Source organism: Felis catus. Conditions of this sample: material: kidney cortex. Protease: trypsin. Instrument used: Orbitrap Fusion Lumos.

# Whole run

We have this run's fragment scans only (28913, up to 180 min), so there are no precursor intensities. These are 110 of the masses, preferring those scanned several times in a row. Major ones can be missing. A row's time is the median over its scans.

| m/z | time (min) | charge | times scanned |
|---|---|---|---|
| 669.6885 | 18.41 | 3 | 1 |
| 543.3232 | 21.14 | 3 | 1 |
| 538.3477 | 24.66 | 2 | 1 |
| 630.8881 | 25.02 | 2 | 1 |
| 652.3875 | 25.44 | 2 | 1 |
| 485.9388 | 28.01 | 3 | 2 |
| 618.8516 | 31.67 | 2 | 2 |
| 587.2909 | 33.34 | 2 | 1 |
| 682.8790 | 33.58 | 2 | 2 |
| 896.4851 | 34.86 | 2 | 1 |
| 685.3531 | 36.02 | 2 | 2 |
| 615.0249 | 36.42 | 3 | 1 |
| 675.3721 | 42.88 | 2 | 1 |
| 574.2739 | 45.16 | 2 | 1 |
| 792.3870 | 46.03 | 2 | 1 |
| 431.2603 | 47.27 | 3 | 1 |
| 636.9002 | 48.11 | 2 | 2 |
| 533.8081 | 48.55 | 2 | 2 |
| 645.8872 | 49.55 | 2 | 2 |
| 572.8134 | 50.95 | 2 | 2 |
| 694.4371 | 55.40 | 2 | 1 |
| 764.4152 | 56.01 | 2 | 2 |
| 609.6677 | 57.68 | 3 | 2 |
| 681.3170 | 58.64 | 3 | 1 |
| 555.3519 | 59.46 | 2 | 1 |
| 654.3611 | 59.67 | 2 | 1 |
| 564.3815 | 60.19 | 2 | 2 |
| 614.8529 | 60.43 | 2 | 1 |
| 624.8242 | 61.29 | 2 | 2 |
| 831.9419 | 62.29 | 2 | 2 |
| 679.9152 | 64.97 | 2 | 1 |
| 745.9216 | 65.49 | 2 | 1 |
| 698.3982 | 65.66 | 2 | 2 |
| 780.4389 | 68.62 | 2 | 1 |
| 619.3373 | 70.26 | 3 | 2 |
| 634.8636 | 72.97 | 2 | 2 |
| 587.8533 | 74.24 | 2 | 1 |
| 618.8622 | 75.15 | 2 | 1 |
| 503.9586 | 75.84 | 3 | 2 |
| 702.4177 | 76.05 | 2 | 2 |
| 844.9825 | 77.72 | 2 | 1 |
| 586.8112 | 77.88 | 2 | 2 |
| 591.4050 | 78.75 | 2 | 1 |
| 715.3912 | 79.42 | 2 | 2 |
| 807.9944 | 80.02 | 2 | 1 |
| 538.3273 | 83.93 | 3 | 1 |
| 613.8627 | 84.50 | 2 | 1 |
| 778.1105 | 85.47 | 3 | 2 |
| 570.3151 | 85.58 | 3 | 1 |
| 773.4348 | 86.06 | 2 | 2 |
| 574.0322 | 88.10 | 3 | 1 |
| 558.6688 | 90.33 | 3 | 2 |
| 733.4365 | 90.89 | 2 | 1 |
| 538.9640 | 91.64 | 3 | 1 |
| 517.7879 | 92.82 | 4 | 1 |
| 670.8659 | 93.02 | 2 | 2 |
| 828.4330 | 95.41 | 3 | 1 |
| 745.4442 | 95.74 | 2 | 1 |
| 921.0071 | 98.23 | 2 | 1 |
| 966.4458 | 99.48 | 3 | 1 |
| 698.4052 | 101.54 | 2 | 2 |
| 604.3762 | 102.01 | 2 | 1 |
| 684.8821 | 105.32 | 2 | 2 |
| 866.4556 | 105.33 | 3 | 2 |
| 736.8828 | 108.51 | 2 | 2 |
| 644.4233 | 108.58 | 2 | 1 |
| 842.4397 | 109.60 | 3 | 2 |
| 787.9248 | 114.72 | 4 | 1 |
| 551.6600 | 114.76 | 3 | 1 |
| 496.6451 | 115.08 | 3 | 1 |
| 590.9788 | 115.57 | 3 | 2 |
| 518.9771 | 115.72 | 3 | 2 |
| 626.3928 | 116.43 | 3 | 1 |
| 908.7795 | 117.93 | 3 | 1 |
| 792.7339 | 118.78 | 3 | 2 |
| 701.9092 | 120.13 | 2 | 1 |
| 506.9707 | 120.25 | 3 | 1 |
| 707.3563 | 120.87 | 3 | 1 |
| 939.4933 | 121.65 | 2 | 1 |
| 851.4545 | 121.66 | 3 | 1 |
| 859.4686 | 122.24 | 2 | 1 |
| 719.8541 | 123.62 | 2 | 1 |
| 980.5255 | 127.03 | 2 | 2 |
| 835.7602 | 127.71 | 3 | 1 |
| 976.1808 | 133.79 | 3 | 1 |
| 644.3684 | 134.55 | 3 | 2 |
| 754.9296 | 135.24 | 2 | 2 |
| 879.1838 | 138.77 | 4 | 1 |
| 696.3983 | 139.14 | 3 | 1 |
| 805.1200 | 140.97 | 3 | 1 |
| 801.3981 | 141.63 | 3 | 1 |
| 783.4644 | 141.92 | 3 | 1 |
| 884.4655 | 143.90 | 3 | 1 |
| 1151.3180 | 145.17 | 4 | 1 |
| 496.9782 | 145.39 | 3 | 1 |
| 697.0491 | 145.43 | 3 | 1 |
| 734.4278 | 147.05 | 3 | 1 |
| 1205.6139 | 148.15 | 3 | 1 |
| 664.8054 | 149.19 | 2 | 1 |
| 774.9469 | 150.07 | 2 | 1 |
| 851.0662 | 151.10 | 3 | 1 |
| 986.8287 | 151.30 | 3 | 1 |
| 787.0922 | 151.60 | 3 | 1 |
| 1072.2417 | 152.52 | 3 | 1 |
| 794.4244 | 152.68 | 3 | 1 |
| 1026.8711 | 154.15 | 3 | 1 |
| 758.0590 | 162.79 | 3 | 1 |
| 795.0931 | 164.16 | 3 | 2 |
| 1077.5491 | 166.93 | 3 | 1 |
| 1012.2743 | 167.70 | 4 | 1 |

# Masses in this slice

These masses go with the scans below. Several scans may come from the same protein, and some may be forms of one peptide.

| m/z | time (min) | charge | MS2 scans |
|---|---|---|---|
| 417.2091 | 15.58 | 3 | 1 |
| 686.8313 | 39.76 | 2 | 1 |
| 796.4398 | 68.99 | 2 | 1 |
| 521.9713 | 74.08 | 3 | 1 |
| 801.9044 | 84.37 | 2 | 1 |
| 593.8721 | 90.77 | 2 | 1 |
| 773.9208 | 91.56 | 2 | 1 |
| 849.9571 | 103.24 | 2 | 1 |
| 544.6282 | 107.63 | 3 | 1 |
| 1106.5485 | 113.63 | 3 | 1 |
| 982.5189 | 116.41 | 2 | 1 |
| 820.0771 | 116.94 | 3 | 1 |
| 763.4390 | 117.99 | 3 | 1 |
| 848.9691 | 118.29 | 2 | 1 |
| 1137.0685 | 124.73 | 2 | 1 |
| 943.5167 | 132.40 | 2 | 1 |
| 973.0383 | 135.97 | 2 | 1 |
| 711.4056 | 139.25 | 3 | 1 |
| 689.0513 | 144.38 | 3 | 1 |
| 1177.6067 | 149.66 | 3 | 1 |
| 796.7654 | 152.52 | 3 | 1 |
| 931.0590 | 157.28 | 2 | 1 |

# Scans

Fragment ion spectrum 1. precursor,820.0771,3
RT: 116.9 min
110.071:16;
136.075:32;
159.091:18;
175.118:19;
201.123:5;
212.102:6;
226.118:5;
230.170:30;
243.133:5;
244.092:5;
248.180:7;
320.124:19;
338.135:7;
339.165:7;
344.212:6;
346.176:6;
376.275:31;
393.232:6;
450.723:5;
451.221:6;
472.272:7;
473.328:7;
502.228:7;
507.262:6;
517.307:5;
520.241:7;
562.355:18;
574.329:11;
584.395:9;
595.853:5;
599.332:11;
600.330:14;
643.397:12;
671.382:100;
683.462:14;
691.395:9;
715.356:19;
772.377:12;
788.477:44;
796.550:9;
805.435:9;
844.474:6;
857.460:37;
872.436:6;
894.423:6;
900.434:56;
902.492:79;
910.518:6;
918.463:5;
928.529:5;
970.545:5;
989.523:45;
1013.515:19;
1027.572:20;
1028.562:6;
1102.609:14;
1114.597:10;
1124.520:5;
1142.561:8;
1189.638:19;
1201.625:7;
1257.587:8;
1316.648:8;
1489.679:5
Shortlist:
1. [+229.1629]-NQQDGQLEDSSGLWPGAGTIR: 99%
Identified fragments:
mz,ion
159.091,immonium W
175.118,y1
226.118,int. PGA
230.170,whole tag
243.133,int. LE
244.092,int. QD
344.212,b1
472.272,b2
517.307,y5
574.329,y6
600.330,b3
671.382,y7
715.356,b4
772.377,b5
857.460,y8
872.436,y17(2+)
900.434,b6
970.545,y9
1013.515,b7
1027.572,y10
1114.597,y11
1142.561,b8
1201.625,y12
1257.587,b9
1316.648,y13

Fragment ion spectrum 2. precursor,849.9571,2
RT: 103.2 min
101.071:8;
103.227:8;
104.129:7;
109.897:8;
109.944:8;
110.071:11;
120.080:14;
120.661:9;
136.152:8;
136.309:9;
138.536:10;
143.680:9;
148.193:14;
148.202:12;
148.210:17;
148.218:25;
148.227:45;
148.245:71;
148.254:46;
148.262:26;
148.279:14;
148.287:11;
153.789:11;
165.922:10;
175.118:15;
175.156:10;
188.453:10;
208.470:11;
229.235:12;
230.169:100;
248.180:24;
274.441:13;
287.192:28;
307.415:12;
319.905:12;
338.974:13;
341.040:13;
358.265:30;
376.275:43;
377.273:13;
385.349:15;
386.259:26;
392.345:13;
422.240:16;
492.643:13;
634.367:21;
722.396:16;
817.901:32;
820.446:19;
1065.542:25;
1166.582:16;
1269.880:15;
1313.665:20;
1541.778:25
Shortlist:
1. [+229.1629]-GVFTSGTWEEK[+229.1629]: 99%
Identified fragments:
mz,ion
120.080,immonium F
230.169,whole tag
287.192,b1
358.265,a2
376.275,y1
386.259,b2
634.367,b4
820.446,y4
1065.542,b8
1166.582,y8
1313.665,y9

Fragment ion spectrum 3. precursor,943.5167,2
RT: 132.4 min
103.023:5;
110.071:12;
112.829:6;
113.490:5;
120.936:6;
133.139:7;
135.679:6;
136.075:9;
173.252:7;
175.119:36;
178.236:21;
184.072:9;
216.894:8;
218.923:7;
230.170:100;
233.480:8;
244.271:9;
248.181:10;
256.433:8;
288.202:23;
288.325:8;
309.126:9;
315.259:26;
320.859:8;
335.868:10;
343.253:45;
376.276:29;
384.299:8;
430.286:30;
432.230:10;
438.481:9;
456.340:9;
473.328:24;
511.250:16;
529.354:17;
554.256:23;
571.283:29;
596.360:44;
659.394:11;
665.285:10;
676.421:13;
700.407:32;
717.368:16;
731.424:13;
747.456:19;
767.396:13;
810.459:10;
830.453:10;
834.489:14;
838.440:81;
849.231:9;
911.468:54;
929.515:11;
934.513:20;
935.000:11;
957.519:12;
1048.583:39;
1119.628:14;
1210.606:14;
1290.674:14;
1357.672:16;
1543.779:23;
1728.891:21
Shortlist:
1. [+229.1629]-LSVFASVDAPVPPSDR: 99%
Identified fragments:
mz,ion
175.119,y1
230.170,whole tag
315.259,a1
343.253,b1
430.286,b2
529.354,b3
554.256,y5-NH3
571.283,y5
676.421,b4
747.456,b5
767.396,y7
834.489,b6
838.440,y8
934.513,precursor-H2O(2+)
935.000,precursor-NH3(2+)
1048.583,b8
1119.628,b9
1210.606,y12
1357.672,y13
1543.779,y15

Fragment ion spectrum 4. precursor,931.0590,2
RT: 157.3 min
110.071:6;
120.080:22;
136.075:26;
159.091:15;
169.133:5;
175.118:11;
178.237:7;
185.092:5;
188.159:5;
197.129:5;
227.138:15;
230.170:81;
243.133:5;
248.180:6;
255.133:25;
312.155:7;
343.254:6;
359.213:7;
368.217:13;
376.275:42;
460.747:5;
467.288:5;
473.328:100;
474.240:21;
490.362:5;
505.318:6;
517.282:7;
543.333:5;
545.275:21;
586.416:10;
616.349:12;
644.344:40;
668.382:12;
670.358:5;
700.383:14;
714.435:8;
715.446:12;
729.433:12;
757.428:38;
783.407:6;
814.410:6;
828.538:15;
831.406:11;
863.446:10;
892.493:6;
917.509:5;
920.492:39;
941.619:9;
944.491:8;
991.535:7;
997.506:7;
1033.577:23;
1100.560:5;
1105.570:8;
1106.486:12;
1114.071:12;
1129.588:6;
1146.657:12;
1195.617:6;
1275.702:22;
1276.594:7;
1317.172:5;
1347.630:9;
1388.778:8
Shortlist:
1. [+229.1629]-EDAVLYLLEIPK[+229.1629]: 99%
Identified fragments:
mz,ion
136.075,immonium Y
230.170,whole tag
243.133,int. LE
359.213,b1
376.275,y1
473.328,y2
474.240,b2
517.282,a3
545.275,b3
586.416,y3
616.349,a4
644.344,b4
729.433,a5
757.428,b5
828.538,y5
892.493,a6
920.492,b6
941.619,y6
1033.577,b7
1146.657,b8
1275.702,b9
1388.778,b10

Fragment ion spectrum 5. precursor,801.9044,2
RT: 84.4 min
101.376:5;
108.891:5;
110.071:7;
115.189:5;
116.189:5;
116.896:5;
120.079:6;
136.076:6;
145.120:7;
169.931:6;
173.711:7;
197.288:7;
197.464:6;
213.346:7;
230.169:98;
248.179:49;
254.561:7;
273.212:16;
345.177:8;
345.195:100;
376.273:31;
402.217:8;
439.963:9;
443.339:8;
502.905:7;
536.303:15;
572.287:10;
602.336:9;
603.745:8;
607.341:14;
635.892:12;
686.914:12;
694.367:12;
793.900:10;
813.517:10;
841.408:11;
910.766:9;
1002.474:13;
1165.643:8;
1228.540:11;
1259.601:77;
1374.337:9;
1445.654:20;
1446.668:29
Shortlist:
1. [+229.1629]-N[+0.9840]GSLFC[+57.0215]SAC[+57.0215]K[+229.1629]: 99%
Identified fragments:
mz,ion
120.079,immonium F
230.169,whole tag
345.195,b1
376.273,y1
402.217,b2
536.303,y2
602.336,b4
607.341,y3
694.367,y4

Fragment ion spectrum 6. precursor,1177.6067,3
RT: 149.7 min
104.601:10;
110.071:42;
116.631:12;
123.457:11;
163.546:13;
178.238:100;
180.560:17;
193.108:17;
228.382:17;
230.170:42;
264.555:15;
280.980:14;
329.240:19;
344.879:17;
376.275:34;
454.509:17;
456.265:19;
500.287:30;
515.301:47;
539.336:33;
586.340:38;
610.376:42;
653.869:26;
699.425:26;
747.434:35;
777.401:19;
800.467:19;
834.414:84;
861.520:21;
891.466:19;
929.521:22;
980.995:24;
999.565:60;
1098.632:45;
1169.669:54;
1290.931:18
Shortlist:
1. [+229.1629]-VADALTQAVAHMDDLPTAM[+15.9949]SALSDLHAYK[+229.1629] as its M+1 isotope: 95%
Identified fragments:
mz,ion
110.071,immonium H
230.170,whole tag
329.240,b1
376.275,y1
515.301,b3
539.336,y2
586.340,b4
610.376,y3
653.869,b11(2+)
699.425,b5
747.434,y4
800.467,b6
834.414,b14(2+)
980.995,b17-H2O(2+)
999.565,b8
1098.632,b9
1169.669,b10

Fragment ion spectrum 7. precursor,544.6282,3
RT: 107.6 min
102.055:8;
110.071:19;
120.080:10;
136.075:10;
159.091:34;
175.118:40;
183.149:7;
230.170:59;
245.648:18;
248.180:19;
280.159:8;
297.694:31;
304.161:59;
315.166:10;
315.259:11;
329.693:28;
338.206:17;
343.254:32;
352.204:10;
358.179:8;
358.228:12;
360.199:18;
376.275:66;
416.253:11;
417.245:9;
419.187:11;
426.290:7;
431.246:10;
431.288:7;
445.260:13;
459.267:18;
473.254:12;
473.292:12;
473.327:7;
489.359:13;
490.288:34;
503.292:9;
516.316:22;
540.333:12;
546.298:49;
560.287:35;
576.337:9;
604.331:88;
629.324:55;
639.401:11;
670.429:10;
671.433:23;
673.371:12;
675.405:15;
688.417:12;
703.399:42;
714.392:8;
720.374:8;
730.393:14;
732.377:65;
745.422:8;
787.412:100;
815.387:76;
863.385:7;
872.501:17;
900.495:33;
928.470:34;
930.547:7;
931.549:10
Shortlist:
1. [+229.1629]-NSELGGIWSVGQR: 99%
Identified fragments:
mz,ion
102.055,immonium E
159.091,immonium W
175.118,y1
230.170,whole tag
358.179,y6-NH3(2+)
360.199,y3
431.246,b2
459.267,y4
546.298,y5
560.287,b3
673.371,b4
730.393,b5
732.377,y6
787.412,b6
872.501,a7
900.495,b7
Apparently also in the isolation window: [+229.1629]-IM[+15.9949]NVIGEPIDER (3+, m/z 544.29): y2 304.161, y3 419.187, b2 490.288, b3 604.331, y5 629.324, b4 703.399, y7 815.387, y8 928.470

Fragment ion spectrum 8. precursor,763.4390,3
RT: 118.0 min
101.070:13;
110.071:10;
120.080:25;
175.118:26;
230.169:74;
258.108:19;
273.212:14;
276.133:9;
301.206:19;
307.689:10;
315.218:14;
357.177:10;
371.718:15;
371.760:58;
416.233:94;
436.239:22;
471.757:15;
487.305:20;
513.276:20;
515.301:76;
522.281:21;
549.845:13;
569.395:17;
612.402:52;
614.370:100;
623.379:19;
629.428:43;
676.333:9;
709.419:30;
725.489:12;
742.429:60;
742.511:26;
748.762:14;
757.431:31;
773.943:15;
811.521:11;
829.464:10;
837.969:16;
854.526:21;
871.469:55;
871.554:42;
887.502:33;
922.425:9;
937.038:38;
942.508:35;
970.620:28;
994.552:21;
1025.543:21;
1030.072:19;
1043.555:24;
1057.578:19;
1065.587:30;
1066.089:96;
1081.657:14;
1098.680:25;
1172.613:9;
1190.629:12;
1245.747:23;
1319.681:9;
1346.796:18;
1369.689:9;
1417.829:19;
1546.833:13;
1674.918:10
Shortlist:
1. [+229.1629]-ADVVQEATFQVELPK[+229.1629]R: 99%
Identified fragments:
mz,ion
101.070,immonium Q
120.080,immonium F
175.118,y1
230.169,whole tag
258.108,int. QE
273.212,a1
276.133,int. FQ
301.206,b1
315.218,y3(2+)
357.177,int. VQE
371.760,y4(2+)
416.233,b2
487.305,a3
515.301,b3
549.845,y7(2+)
612.402,y3-NH3
614.370,b4
623.379,y8(2+)
629.428,y3
709.419,y10(2+)
725.489,y4-NH3
742.429,b5
742.511,y4
757.431,precursor-H2O(3+)
773.943,y11(2+)
829.464,y12-NH3(2+)
837.969,y12(2+)
854.526,y5-NH3
871.469,b6
871.554,y5
887.502,y13(2+)
937.038,y14(2+)
942.508,b7
970.620,y6
994.552,y15(2+)
1025.543,b8-H2O
1043.555,b8
1081.657,y7-NH3
1098.680,y7
1172.613,b9-H2O
1190.629,b9
1245.747,y8
1346.796,y9
1417.829,y10
1674.918,y12

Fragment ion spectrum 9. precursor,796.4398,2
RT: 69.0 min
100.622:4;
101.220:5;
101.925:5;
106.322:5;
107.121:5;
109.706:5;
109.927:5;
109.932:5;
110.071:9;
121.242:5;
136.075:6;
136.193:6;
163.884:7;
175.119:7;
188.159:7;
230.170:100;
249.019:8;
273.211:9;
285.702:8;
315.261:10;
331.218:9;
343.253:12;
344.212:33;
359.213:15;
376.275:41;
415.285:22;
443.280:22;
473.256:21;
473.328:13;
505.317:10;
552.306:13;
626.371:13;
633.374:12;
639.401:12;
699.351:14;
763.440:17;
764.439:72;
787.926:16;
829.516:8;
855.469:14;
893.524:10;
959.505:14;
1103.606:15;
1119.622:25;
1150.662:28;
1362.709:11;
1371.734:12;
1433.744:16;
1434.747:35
Shortlist:
1. [+229.1629]-ENPEFLQEK[+229.1629]: 99%
Identified fragments:
mz,ion
230.170,whole tag
331.218,a1
359.213,b1
376.275,y1
473.256,b2
505.317,y2
633.374,y3
699.351,b4
787.926,precursor-NH3(2+)
893.524,y5
959.505,b6
1119.622,y7

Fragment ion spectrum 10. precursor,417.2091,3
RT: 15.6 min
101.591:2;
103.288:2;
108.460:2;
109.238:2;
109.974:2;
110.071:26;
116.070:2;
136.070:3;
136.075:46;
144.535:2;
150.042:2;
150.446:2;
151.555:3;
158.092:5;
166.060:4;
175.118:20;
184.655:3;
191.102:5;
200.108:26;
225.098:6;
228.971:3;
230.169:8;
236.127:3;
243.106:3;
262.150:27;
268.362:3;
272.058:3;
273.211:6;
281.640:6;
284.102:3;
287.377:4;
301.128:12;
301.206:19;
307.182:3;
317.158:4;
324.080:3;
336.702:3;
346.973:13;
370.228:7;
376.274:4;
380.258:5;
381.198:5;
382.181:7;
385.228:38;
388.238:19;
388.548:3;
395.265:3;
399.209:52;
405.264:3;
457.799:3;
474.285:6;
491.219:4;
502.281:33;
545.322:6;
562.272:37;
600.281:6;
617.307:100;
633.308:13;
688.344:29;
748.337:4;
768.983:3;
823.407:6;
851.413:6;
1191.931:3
Shortlist:
1. [+229.1629]-ASNDAYHSR: 99%
Identified fragments:
mz,ion
110.071,immonium H
136.075,immonium Y
158.092,y1-NH3
175.118,y1
191.102,y3-H2O(2+)
200.108,y3(2+)
225.098,int. HS
230.169,whole tag
262.150,y2
273.211,a1
281.640,y4(2+)
301.128,int. YH
301.206,b1
317.158,y5(2+)
370.228,b2-H2O
381.198,y3-H2O
382.181,y3-NH3
388.238,b2
399.209,y3
474.285,a3
502.281,b3
562.272,y4
600.281,b4-NH3
617.307,b4
633.308,y5
688.344,b5
748.337,y6
823.407,a6
851.413,b6

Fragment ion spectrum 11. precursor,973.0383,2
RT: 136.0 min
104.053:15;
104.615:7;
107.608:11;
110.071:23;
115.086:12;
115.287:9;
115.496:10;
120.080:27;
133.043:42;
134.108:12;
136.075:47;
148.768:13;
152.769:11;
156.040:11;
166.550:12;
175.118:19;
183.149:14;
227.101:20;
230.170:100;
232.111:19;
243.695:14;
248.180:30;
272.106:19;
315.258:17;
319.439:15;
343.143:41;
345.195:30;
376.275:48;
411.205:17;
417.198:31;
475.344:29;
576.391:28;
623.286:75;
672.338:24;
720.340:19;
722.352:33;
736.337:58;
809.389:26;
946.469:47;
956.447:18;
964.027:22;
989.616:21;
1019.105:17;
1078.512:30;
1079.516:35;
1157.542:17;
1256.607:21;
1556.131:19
Shortlist:
1. [+229.1629]-DYDVSFGSGVLTVK[+229.1629]: 99%
Identified fragments:
mz,ion
120.080,immonium F
136.075,immonium Y
230.170,whole tag
345.195,b1
376.275,y1
475.344,y2
576.391,y3
623.286,b3
722.352,b4
809.389,b5
956.447,b6
964.027,precursor-H2O(2+)
989.616,y8
1157.542,b9
1256.607,b10

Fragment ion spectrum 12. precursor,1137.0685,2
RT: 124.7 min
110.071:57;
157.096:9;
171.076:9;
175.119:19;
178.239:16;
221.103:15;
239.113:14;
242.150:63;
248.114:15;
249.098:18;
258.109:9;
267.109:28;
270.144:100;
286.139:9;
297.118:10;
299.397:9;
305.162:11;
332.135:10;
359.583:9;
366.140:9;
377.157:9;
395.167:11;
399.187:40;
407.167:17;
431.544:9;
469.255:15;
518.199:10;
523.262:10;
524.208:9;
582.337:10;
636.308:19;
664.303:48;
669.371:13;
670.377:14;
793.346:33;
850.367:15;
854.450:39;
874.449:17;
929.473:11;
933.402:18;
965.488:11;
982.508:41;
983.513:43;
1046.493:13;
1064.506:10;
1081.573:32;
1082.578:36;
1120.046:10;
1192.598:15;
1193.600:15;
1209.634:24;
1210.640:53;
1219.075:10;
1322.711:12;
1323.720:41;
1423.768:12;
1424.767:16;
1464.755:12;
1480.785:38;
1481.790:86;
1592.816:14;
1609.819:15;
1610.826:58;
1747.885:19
Shortlist:
1. [+42.0106]-AGVEQHEGTIQVQGQSLFFR: 99%
Identified fragments:
mz,ion
110.071,immonium H
157.096,int. GV
171.076,b2
175.119,y1
239.113,int. HE-CO
242.150,a3
249.098,int. HE-H2O
258.109,int. EQ
267.109,int. HE
270.144,b3
286.139,int. GVE
305.162,y2-NH3
377.157,int. EQH-H2O
395.167,int. EQH
399.187,b4
469.255,y3
524.208,int. EQHE
582.337,y4
636.308,a6
664.303,b6
669.371,y5
793.346,b7
850.367,b8
854.450,y7
933.402,b9-H2O
965.488,y8-NH3
982.508,y8
983.513,y8 iso1
1046.493,b10-H2O
1064.506,b10
1081.573,y9
1082.578,y9 iso1
1192.598,y10-NH3
1193.600,y10-NH3 iso1
1209.634,y10
1322.711,y11
1423.768,y12
1424.767,y12 iso1
1480.785,y13
1592.816,y14-NH3
1609.819,y14

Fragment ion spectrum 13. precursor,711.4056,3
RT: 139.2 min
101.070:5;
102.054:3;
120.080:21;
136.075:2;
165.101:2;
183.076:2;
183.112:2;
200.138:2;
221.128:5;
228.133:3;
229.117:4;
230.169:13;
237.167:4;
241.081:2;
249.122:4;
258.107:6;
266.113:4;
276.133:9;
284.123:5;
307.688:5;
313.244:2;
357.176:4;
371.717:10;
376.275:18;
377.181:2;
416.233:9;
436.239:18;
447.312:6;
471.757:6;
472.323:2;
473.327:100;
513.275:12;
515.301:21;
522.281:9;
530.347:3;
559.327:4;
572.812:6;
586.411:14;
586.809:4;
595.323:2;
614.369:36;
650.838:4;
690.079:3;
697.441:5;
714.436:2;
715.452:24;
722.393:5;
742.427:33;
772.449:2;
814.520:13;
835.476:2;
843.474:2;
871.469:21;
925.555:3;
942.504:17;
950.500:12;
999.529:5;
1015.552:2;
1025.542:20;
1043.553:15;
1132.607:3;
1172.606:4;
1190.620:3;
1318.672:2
Relative to scan 8, the neutral mass is about 156.10 Da lighter. The peaks in common include scan 8's b2, b3, b4, b5, b6, b7, b8 and b9. Moved by the same mass, divided by the ion's charge: scan 8's y3 to 473.327 (y2 here), y3(2+) to 237.167 (y2(2+) here), y4 to 586.411 (y3 here), y5 to 715.452 (y4 here), y6 to 814.520 (y5 here).
Shortlist:
1. [+229.1629]-ADVVQEATFQVELPK[+229.1629]: 99%
Identified fragments:
mz,ion
101.070,immonium Q
102.054,immonium E
120.080,immonium F
200.138,int. VQ-CO
221.128,int. TF-CO
228.133,int. VQ
229.117,int. VE
230.169,whole tag
237.167,y2(2+)
249.122,int. TF
258.107,int. QE
276.133,int. FQ
357.176,int. VQE
376.275,y1
377.181,int. TFQ
416.233,b2
473.327,y2
515.301,b3
586.411,y3
614.369,b4
697.441,y4-H2O
714.436,a5
715.452,y4
742.427,b5
814.520,y5
843.474,a6
871.469,b6
925.555,y6-NH3
942.504,b7
1015.552,a8
1025.542,b8-H2O
1043.553,b8
1172.606,b9-H2O
1190.620,b9
1318.672,b10

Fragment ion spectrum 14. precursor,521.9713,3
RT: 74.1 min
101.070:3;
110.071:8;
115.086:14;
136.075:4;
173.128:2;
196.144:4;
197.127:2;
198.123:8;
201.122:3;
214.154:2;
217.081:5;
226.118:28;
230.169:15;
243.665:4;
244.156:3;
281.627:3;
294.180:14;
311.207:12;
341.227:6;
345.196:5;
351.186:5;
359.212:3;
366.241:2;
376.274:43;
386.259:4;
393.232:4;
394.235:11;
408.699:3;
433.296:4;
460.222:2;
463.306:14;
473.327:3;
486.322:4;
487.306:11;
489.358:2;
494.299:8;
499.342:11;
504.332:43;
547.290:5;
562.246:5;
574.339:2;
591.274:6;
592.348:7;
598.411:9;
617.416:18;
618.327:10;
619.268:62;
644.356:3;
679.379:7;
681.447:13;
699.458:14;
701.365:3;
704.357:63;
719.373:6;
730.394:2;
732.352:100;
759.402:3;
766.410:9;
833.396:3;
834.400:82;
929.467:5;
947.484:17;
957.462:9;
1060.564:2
Shortlist:
1. [+229.1629]-ESTATDILQK[+229.1629]: 99%
Identified fragments:
mz,ion
101.070,immonium Q
230.169,whole tag
244.156,y2-NH3(2+)
359.212,b1
376.274,y1
486.322,y2-H2O
487.306,y2-NH3
504.332,y2
547.290,b3
617.416,y3
618.327,b4
701.365,b5-H2O
719.373,b5
834.400,b6
929.467,b7-H2O
947.484,b7
1060.564,b8

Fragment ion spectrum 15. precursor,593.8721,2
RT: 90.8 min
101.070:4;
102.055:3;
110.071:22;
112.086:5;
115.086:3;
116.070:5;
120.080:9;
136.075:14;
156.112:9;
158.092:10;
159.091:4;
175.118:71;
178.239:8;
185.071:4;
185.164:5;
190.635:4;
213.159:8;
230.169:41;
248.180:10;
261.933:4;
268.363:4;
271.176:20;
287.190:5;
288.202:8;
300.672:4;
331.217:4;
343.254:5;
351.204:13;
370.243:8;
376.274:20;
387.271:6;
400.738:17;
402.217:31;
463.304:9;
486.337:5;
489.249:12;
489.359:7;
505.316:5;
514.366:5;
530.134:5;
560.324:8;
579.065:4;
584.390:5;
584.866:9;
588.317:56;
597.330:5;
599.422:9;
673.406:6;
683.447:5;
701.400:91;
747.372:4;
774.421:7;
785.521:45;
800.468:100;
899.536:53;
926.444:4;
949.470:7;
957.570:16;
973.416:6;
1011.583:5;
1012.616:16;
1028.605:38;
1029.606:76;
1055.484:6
Shortlist:
1. [+229.1629]-GDSVIVVLR: 99%
Identified fragments:
mz,ion
112.086,immonium R-NH3
158.092,y1-NH3
175.118,y1
185.164,int. VI-CO
213.159,int. VI
230.169,whole tag
271.176,y2-NH3
287.190,b1
288.202,y2
370.243,y3-NH3
387.271,y3
402.217,b2
486.337,y4
489.249,b3
560.324,a4
584.866,precursor-H2O(2+)
588.317,b4
599.422,y5
673.406,a5
701.400,b5
785.521,y7
800.468,b6
899.536,b7
1012.616,b8

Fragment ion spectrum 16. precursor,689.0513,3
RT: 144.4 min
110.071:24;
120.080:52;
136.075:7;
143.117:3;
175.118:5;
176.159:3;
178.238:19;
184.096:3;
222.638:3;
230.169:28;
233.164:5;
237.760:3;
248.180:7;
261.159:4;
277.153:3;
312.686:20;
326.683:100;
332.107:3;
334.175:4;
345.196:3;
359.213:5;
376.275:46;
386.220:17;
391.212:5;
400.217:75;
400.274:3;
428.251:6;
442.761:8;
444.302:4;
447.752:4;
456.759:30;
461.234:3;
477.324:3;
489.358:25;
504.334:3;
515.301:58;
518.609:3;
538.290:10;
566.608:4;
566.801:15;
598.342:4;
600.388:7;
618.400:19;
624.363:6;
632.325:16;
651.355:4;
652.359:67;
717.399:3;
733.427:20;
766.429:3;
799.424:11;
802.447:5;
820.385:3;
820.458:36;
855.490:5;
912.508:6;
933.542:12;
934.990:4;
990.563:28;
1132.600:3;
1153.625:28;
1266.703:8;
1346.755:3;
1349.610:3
Shortlist:
1. [+229.1629]-GLDHFLYGLSDELK[+229.1629]: 99%
Identified fragments:
mz,ion
110.071,immonium H
120.080,immonium F
136.075,immonium Y
230.169,whole tag
233.164,int. FL-CO
261.159,int. FL
277.153,int. LY
326.683,b4(2+)
332.107,int. SDE
334.175,int. LYG
376.275,y1
391.212,b5-H2O(2+)
400.217,b5(2+)
400.274,b2
447.752,b6-H2O(2+)
456.759,b6(2+)
489.358,y2
515.301,b3
538.290,b7(2+)
566.801,b8(2+)
600.388,y3-H2O
618.400,y3
624.363,a4
652.359,b4
733.427,y4
799.424,b5
802.447,y5-H2O
820.458,y5
912.508,b6
933.542,y6
990.563,y7
1132.600,b8
1153.625,y8
1266.703,y9

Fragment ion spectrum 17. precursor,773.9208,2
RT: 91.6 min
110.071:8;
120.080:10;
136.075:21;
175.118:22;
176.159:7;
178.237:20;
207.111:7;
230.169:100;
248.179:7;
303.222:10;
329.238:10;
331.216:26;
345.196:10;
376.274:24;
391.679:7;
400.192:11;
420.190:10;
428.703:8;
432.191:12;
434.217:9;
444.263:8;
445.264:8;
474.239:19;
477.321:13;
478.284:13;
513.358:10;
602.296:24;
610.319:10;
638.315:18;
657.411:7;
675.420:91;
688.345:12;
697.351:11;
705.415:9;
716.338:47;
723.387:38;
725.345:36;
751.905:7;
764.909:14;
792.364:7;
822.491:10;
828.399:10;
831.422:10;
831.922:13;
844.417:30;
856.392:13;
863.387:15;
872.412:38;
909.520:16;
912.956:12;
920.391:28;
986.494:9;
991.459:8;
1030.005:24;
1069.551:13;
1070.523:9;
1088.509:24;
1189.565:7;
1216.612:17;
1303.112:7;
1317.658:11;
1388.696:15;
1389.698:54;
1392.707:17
Shortlist:
1. [+229.1629]-TFC[+57.0215]SFPTTK[+229.1629]: 99%
Identified fragments:
mz,ion
120.080,immonium F
230.169,whole tag
303.222,a1
331.216,b1
376.274,y1
477.321,y2
478.284,b2
610.319,a3
638.315,b3
657.411,y4-H2O
675.420,y4
697.351,a4
725.345,b4
764.909,precursor-H2O(2+)
822.491,y5
844.417,a5
872.412,b5
909.520,y6
1069.551,y7
1216.612,y8

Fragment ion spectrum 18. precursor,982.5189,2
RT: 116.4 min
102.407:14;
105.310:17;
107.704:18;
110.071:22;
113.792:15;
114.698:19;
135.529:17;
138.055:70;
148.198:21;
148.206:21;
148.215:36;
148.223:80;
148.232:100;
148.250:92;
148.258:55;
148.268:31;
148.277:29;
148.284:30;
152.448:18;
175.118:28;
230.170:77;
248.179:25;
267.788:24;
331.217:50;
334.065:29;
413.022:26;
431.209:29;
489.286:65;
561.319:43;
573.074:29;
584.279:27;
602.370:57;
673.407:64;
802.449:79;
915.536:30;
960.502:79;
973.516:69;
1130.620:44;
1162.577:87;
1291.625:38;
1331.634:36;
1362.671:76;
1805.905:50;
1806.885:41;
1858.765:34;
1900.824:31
Shortlist:
1. [+229.1629]-TGTLAELNTSGELC[+57.0215]IR: 99%
Identified fragments:
mz,ion
175.118,y1
230.170,whole tag
331.217,b1
431.209,y3-NH3
489.286,b3
561.319,y4
602.370,b4
673.407,b5
802.449,b6
915.536,b7
973.516,precursor-H2O(2+)
1130.620,b9
1162.577,y10
1291.625,y11
1362.671,y12

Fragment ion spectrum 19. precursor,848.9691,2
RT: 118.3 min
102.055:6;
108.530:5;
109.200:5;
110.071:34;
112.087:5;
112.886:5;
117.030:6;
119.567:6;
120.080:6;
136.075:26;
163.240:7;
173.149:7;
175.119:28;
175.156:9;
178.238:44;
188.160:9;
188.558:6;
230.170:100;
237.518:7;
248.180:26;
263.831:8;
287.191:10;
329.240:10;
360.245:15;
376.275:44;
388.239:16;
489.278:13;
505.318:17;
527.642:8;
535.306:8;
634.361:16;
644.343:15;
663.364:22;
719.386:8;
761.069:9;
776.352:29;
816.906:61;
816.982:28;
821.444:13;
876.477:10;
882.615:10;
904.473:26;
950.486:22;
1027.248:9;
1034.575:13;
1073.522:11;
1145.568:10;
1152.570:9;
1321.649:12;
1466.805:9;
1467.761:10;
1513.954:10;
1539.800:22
Shortlist:
1. [+229.1629]-GTFQWTIEEK[+229.1629]: 99%
Identified fragments:
mz,ion
102.055,immonium E
120.080,immonium F
230.170,whole tag
287.191,b1
360.245,a2
376.275,y1
388.239,b2
505.318,y2
535.306,b3
634.361,y3
663.364,b4
950.486,b6
1034.575,y6
1321.649,b9

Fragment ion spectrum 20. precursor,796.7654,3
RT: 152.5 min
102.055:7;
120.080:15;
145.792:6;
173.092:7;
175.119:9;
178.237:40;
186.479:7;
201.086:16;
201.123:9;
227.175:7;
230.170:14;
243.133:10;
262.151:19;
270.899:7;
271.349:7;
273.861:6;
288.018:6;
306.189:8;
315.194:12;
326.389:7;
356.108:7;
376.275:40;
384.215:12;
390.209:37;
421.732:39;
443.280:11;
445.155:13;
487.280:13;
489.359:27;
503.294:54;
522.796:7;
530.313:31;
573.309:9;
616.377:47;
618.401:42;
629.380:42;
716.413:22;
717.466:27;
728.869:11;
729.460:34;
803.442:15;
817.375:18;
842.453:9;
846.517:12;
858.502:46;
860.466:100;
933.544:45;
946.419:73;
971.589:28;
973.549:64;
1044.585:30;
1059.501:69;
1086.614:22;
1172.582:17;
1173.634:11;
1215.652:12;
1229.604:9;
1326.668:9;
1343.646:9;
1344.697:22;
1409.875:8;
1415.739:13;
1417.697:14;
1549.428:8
Shortlist:
1. [+229.1629]-VNSVSSGLAEEDLEILLQSR: 99%
Identified fragments:
mz,ion
102.055,immonium E
173.092,int. AE-CO
175.119,y1
201.086,int. AE
227.175,int. IL
230.170,whole tag
243.133,int. LE
262.151,y2
390.209,y3
443.280,b2
445.155,int. AEED
503.294,y4
530.313,b3
616.377,y5
629.380,b4
716.413,b5
729.460,y6
803.442,b6
842.453,b7-H2O
858.502,y7
860.466,b7
971.589,y8
973.549,b8
1044.585,b9
1086.614,y9
1173.634,b10
1215.652,y10
1344.697,y11
1415.739,y12
1417.697,b12

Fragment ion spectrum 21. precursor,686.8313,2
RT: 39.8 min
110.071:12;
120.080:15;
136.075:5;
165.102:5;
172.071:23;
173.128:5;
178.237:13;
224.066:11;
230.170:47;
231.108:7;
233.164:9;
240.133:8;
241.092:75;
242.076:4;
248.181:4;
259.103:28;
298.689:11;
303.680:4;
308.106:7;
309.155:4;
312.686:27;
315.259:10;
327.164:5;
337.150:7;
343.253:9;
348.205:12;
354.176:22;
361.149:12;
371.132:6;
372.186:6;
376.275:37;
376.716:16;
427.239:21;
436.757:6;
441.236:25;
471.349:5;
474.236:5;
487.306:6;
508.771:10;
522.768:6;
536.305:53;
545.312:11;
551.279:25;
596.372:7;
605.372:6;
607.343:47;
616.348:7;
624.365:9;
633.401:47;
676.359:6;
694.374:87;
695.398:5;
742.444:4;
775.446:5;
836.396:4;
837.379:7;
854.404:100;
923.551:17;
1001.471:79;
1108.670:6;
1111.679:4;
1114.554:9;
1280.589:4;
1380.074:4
Relative to scan 5, this peptide measures about 230.15 Da lighter. Recurring here: that scan's y1, y2, y3 and y4. Shifted by that mass: that scan's b2 to 172.071, b4 to 372.186.
Shortlist:
1. NGSLFC[+57.0215]SAC[+57.0215]K[+229.1629]: 99%
Identified fragments:
mz,ion
120.080,immonium F
172.071,b2
230.170,whole tag
231.108,a3
241.092,b3-H2O
242.076,b3-NH3
259.103,b3
308.106,int. FC[+57.0215]
354.176,b4-H2O
372.186,b4
376.275,y1
536.305,y2
607.343,y3
676.359,y4-H2O
694.374,y4
836.396,y5-H2O
837.379,y5-NH3
854.404,y5
1001.471,y6
1114.554,y7

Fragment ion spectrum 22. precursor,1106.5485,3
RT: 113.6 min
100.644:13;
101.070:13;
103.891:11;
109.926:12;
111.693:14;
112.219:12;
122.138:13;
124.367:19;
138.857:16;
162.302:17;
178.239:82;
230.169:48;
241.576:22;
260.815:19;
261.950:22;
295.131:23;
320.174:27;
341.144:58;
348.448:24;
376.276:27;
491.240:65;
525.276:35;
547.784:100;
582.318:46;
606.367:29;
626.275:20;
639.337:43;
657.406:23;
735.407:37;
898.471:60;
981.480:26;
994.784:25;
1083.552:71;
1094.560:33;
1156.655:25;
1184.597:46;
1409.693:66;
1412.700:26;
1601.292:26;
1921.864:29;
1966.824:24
Shortlist:
1. [+229.1629]-HSQGPMNLLSDPDQGVEVTGQYETEK[+229.1629]: 90%
Identified fragments:
mz,ion
101.070,immonium Q
230.169,whole tag
320.174,b4(2+)
341.144,int. PDQ
376.276,y1
491.240,b7(2+)
547.784,b8(2+)
582.318,b3
606.367,y3
626.275,int. PDQGVE
639.337,b4
735.407,y4
898.471,y5
981.480,b7
1083.552,y7
1094.560,b8
1184.597,y8
1409.693,b11
1412.700,y10

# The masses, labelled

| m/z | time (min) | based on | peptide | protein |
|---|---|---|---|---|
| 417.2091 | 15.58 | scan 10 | [+229.1629]-ASNDAYHSR | CST3 |
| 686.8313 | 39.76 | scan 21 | NGSLFC[+57.0215]SAC[+57.0215]K[+229.1629] | CORO1B |
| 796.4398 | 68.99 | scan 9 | [+229.1629]-ENPEFLQEK[+229.1629] | PITRM1 |
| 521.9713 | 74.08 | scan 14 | [+229.1629]-ESTATDILQK[+229.1629] | DNAJC11 |
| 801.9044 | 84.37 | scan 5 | [+229.1629]-N[+0.9840]GSLFC[+57.0215]SAC[+57.0215]K[+229.1629] | CORO1B |
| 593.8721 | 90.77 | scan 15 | [+229.1629]-GDSVIVVLR | SNRPD2 |
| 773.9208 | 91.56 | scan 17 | [+229.1629]-TFC[+57.0215]SFPTTK[+229.1629] | HBA (or a close relative) |
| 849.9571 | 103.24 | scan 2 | [+229.1629]-GVFTSGTWEEK[+229.1629] | RAB3GAP1 |
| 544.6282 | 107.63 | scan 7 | [+229.1629]-NSELGGIWSVGQR | COP9 signalosome complex subunit 8 (A0ABI7WWX5) |
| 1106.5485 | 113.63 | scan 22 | [+229.1629]-HSQGPMNLLSDPDQGVEVTGQYETEK[+229.1629] | ITIH4 |
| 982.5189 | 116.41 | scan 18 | [+229.1629]-TGTLAELNTSGELC[+57.0215]IR | ACSF2 |
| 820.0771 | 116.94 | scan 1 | [+229.1629]-NQQDGQLEDSSGLWPGAGTIR | GMPPA |
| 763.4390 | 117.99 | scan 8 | [+229.1629]-ADVVQEATFQVELPK[+229.1629]R | ITIH4 |
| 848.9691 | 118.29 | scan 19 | [+229.1629]-GTFQWTIEEK[+229.1629] | MRC1 |
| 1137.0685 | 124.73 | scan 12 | [+42.0106]-AGVEQHEGTIQVQGQSLFFR | ABHD14B |
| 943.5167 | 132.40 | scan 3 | [+229.1629]-LSVFASVDAPVPPSDR | PITRM1 |
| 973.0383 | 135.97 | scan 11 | [+229.1629]-DYDVSFGSGVLTVK[+229.1629] | TJP2 |
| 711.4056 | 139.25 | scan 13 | [+229.1629]-ADVVQEATFQVELPK[+229.1629] | ITIH4 |
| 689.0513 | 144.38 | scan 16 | [+229.1629]-GLDHFLYGLSDELK[+229.1629] | PITRM1 |
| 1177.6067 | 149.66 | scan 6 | [+229.1629]-VADALTQAVAHMDDLPTAM[+15.9949]SALSDLHAYK[+229.1629] as its M+1 isotope | HBA (or a close relative) |
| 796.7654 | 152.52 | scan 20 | [+229.1629]-VNSVSSGLAEEDLEILLQSR | CLYBL |
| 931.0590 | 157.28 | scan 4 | [+229.1629]-EDAVLYLLEIPK[+229.1629] | TJP2 |

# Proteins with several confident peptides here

- Scans 3, 9 and 16: 3 peptides of Pitrilysin metalloproteinase 1 (PITRM1, A0ABI7Z2T3). These scans cover residues 480-488 and 956-985 of its 1036 residues.
- Scans 4 and 11: 2 peptides of Tight junction protein 2 (TJP2, A0ABI7ZKL8). These scans cover residues 47-60 and 665-676 of its 1286 residues.
- Scans 6 and 17: 2 peptides of Hemoglobin subunit alpha (HBA, P07405). These scans cover residues 32-40 and 62-90 of its 141 residues.
- Scans 8, 13 and 22: 3 peptides of Inter-alpha-trypsin inhibitor heavy chain 4 (ITIH4, A0ABI7XZM6). These scans cover residues 116-131 and 810-835 of its 988 residues.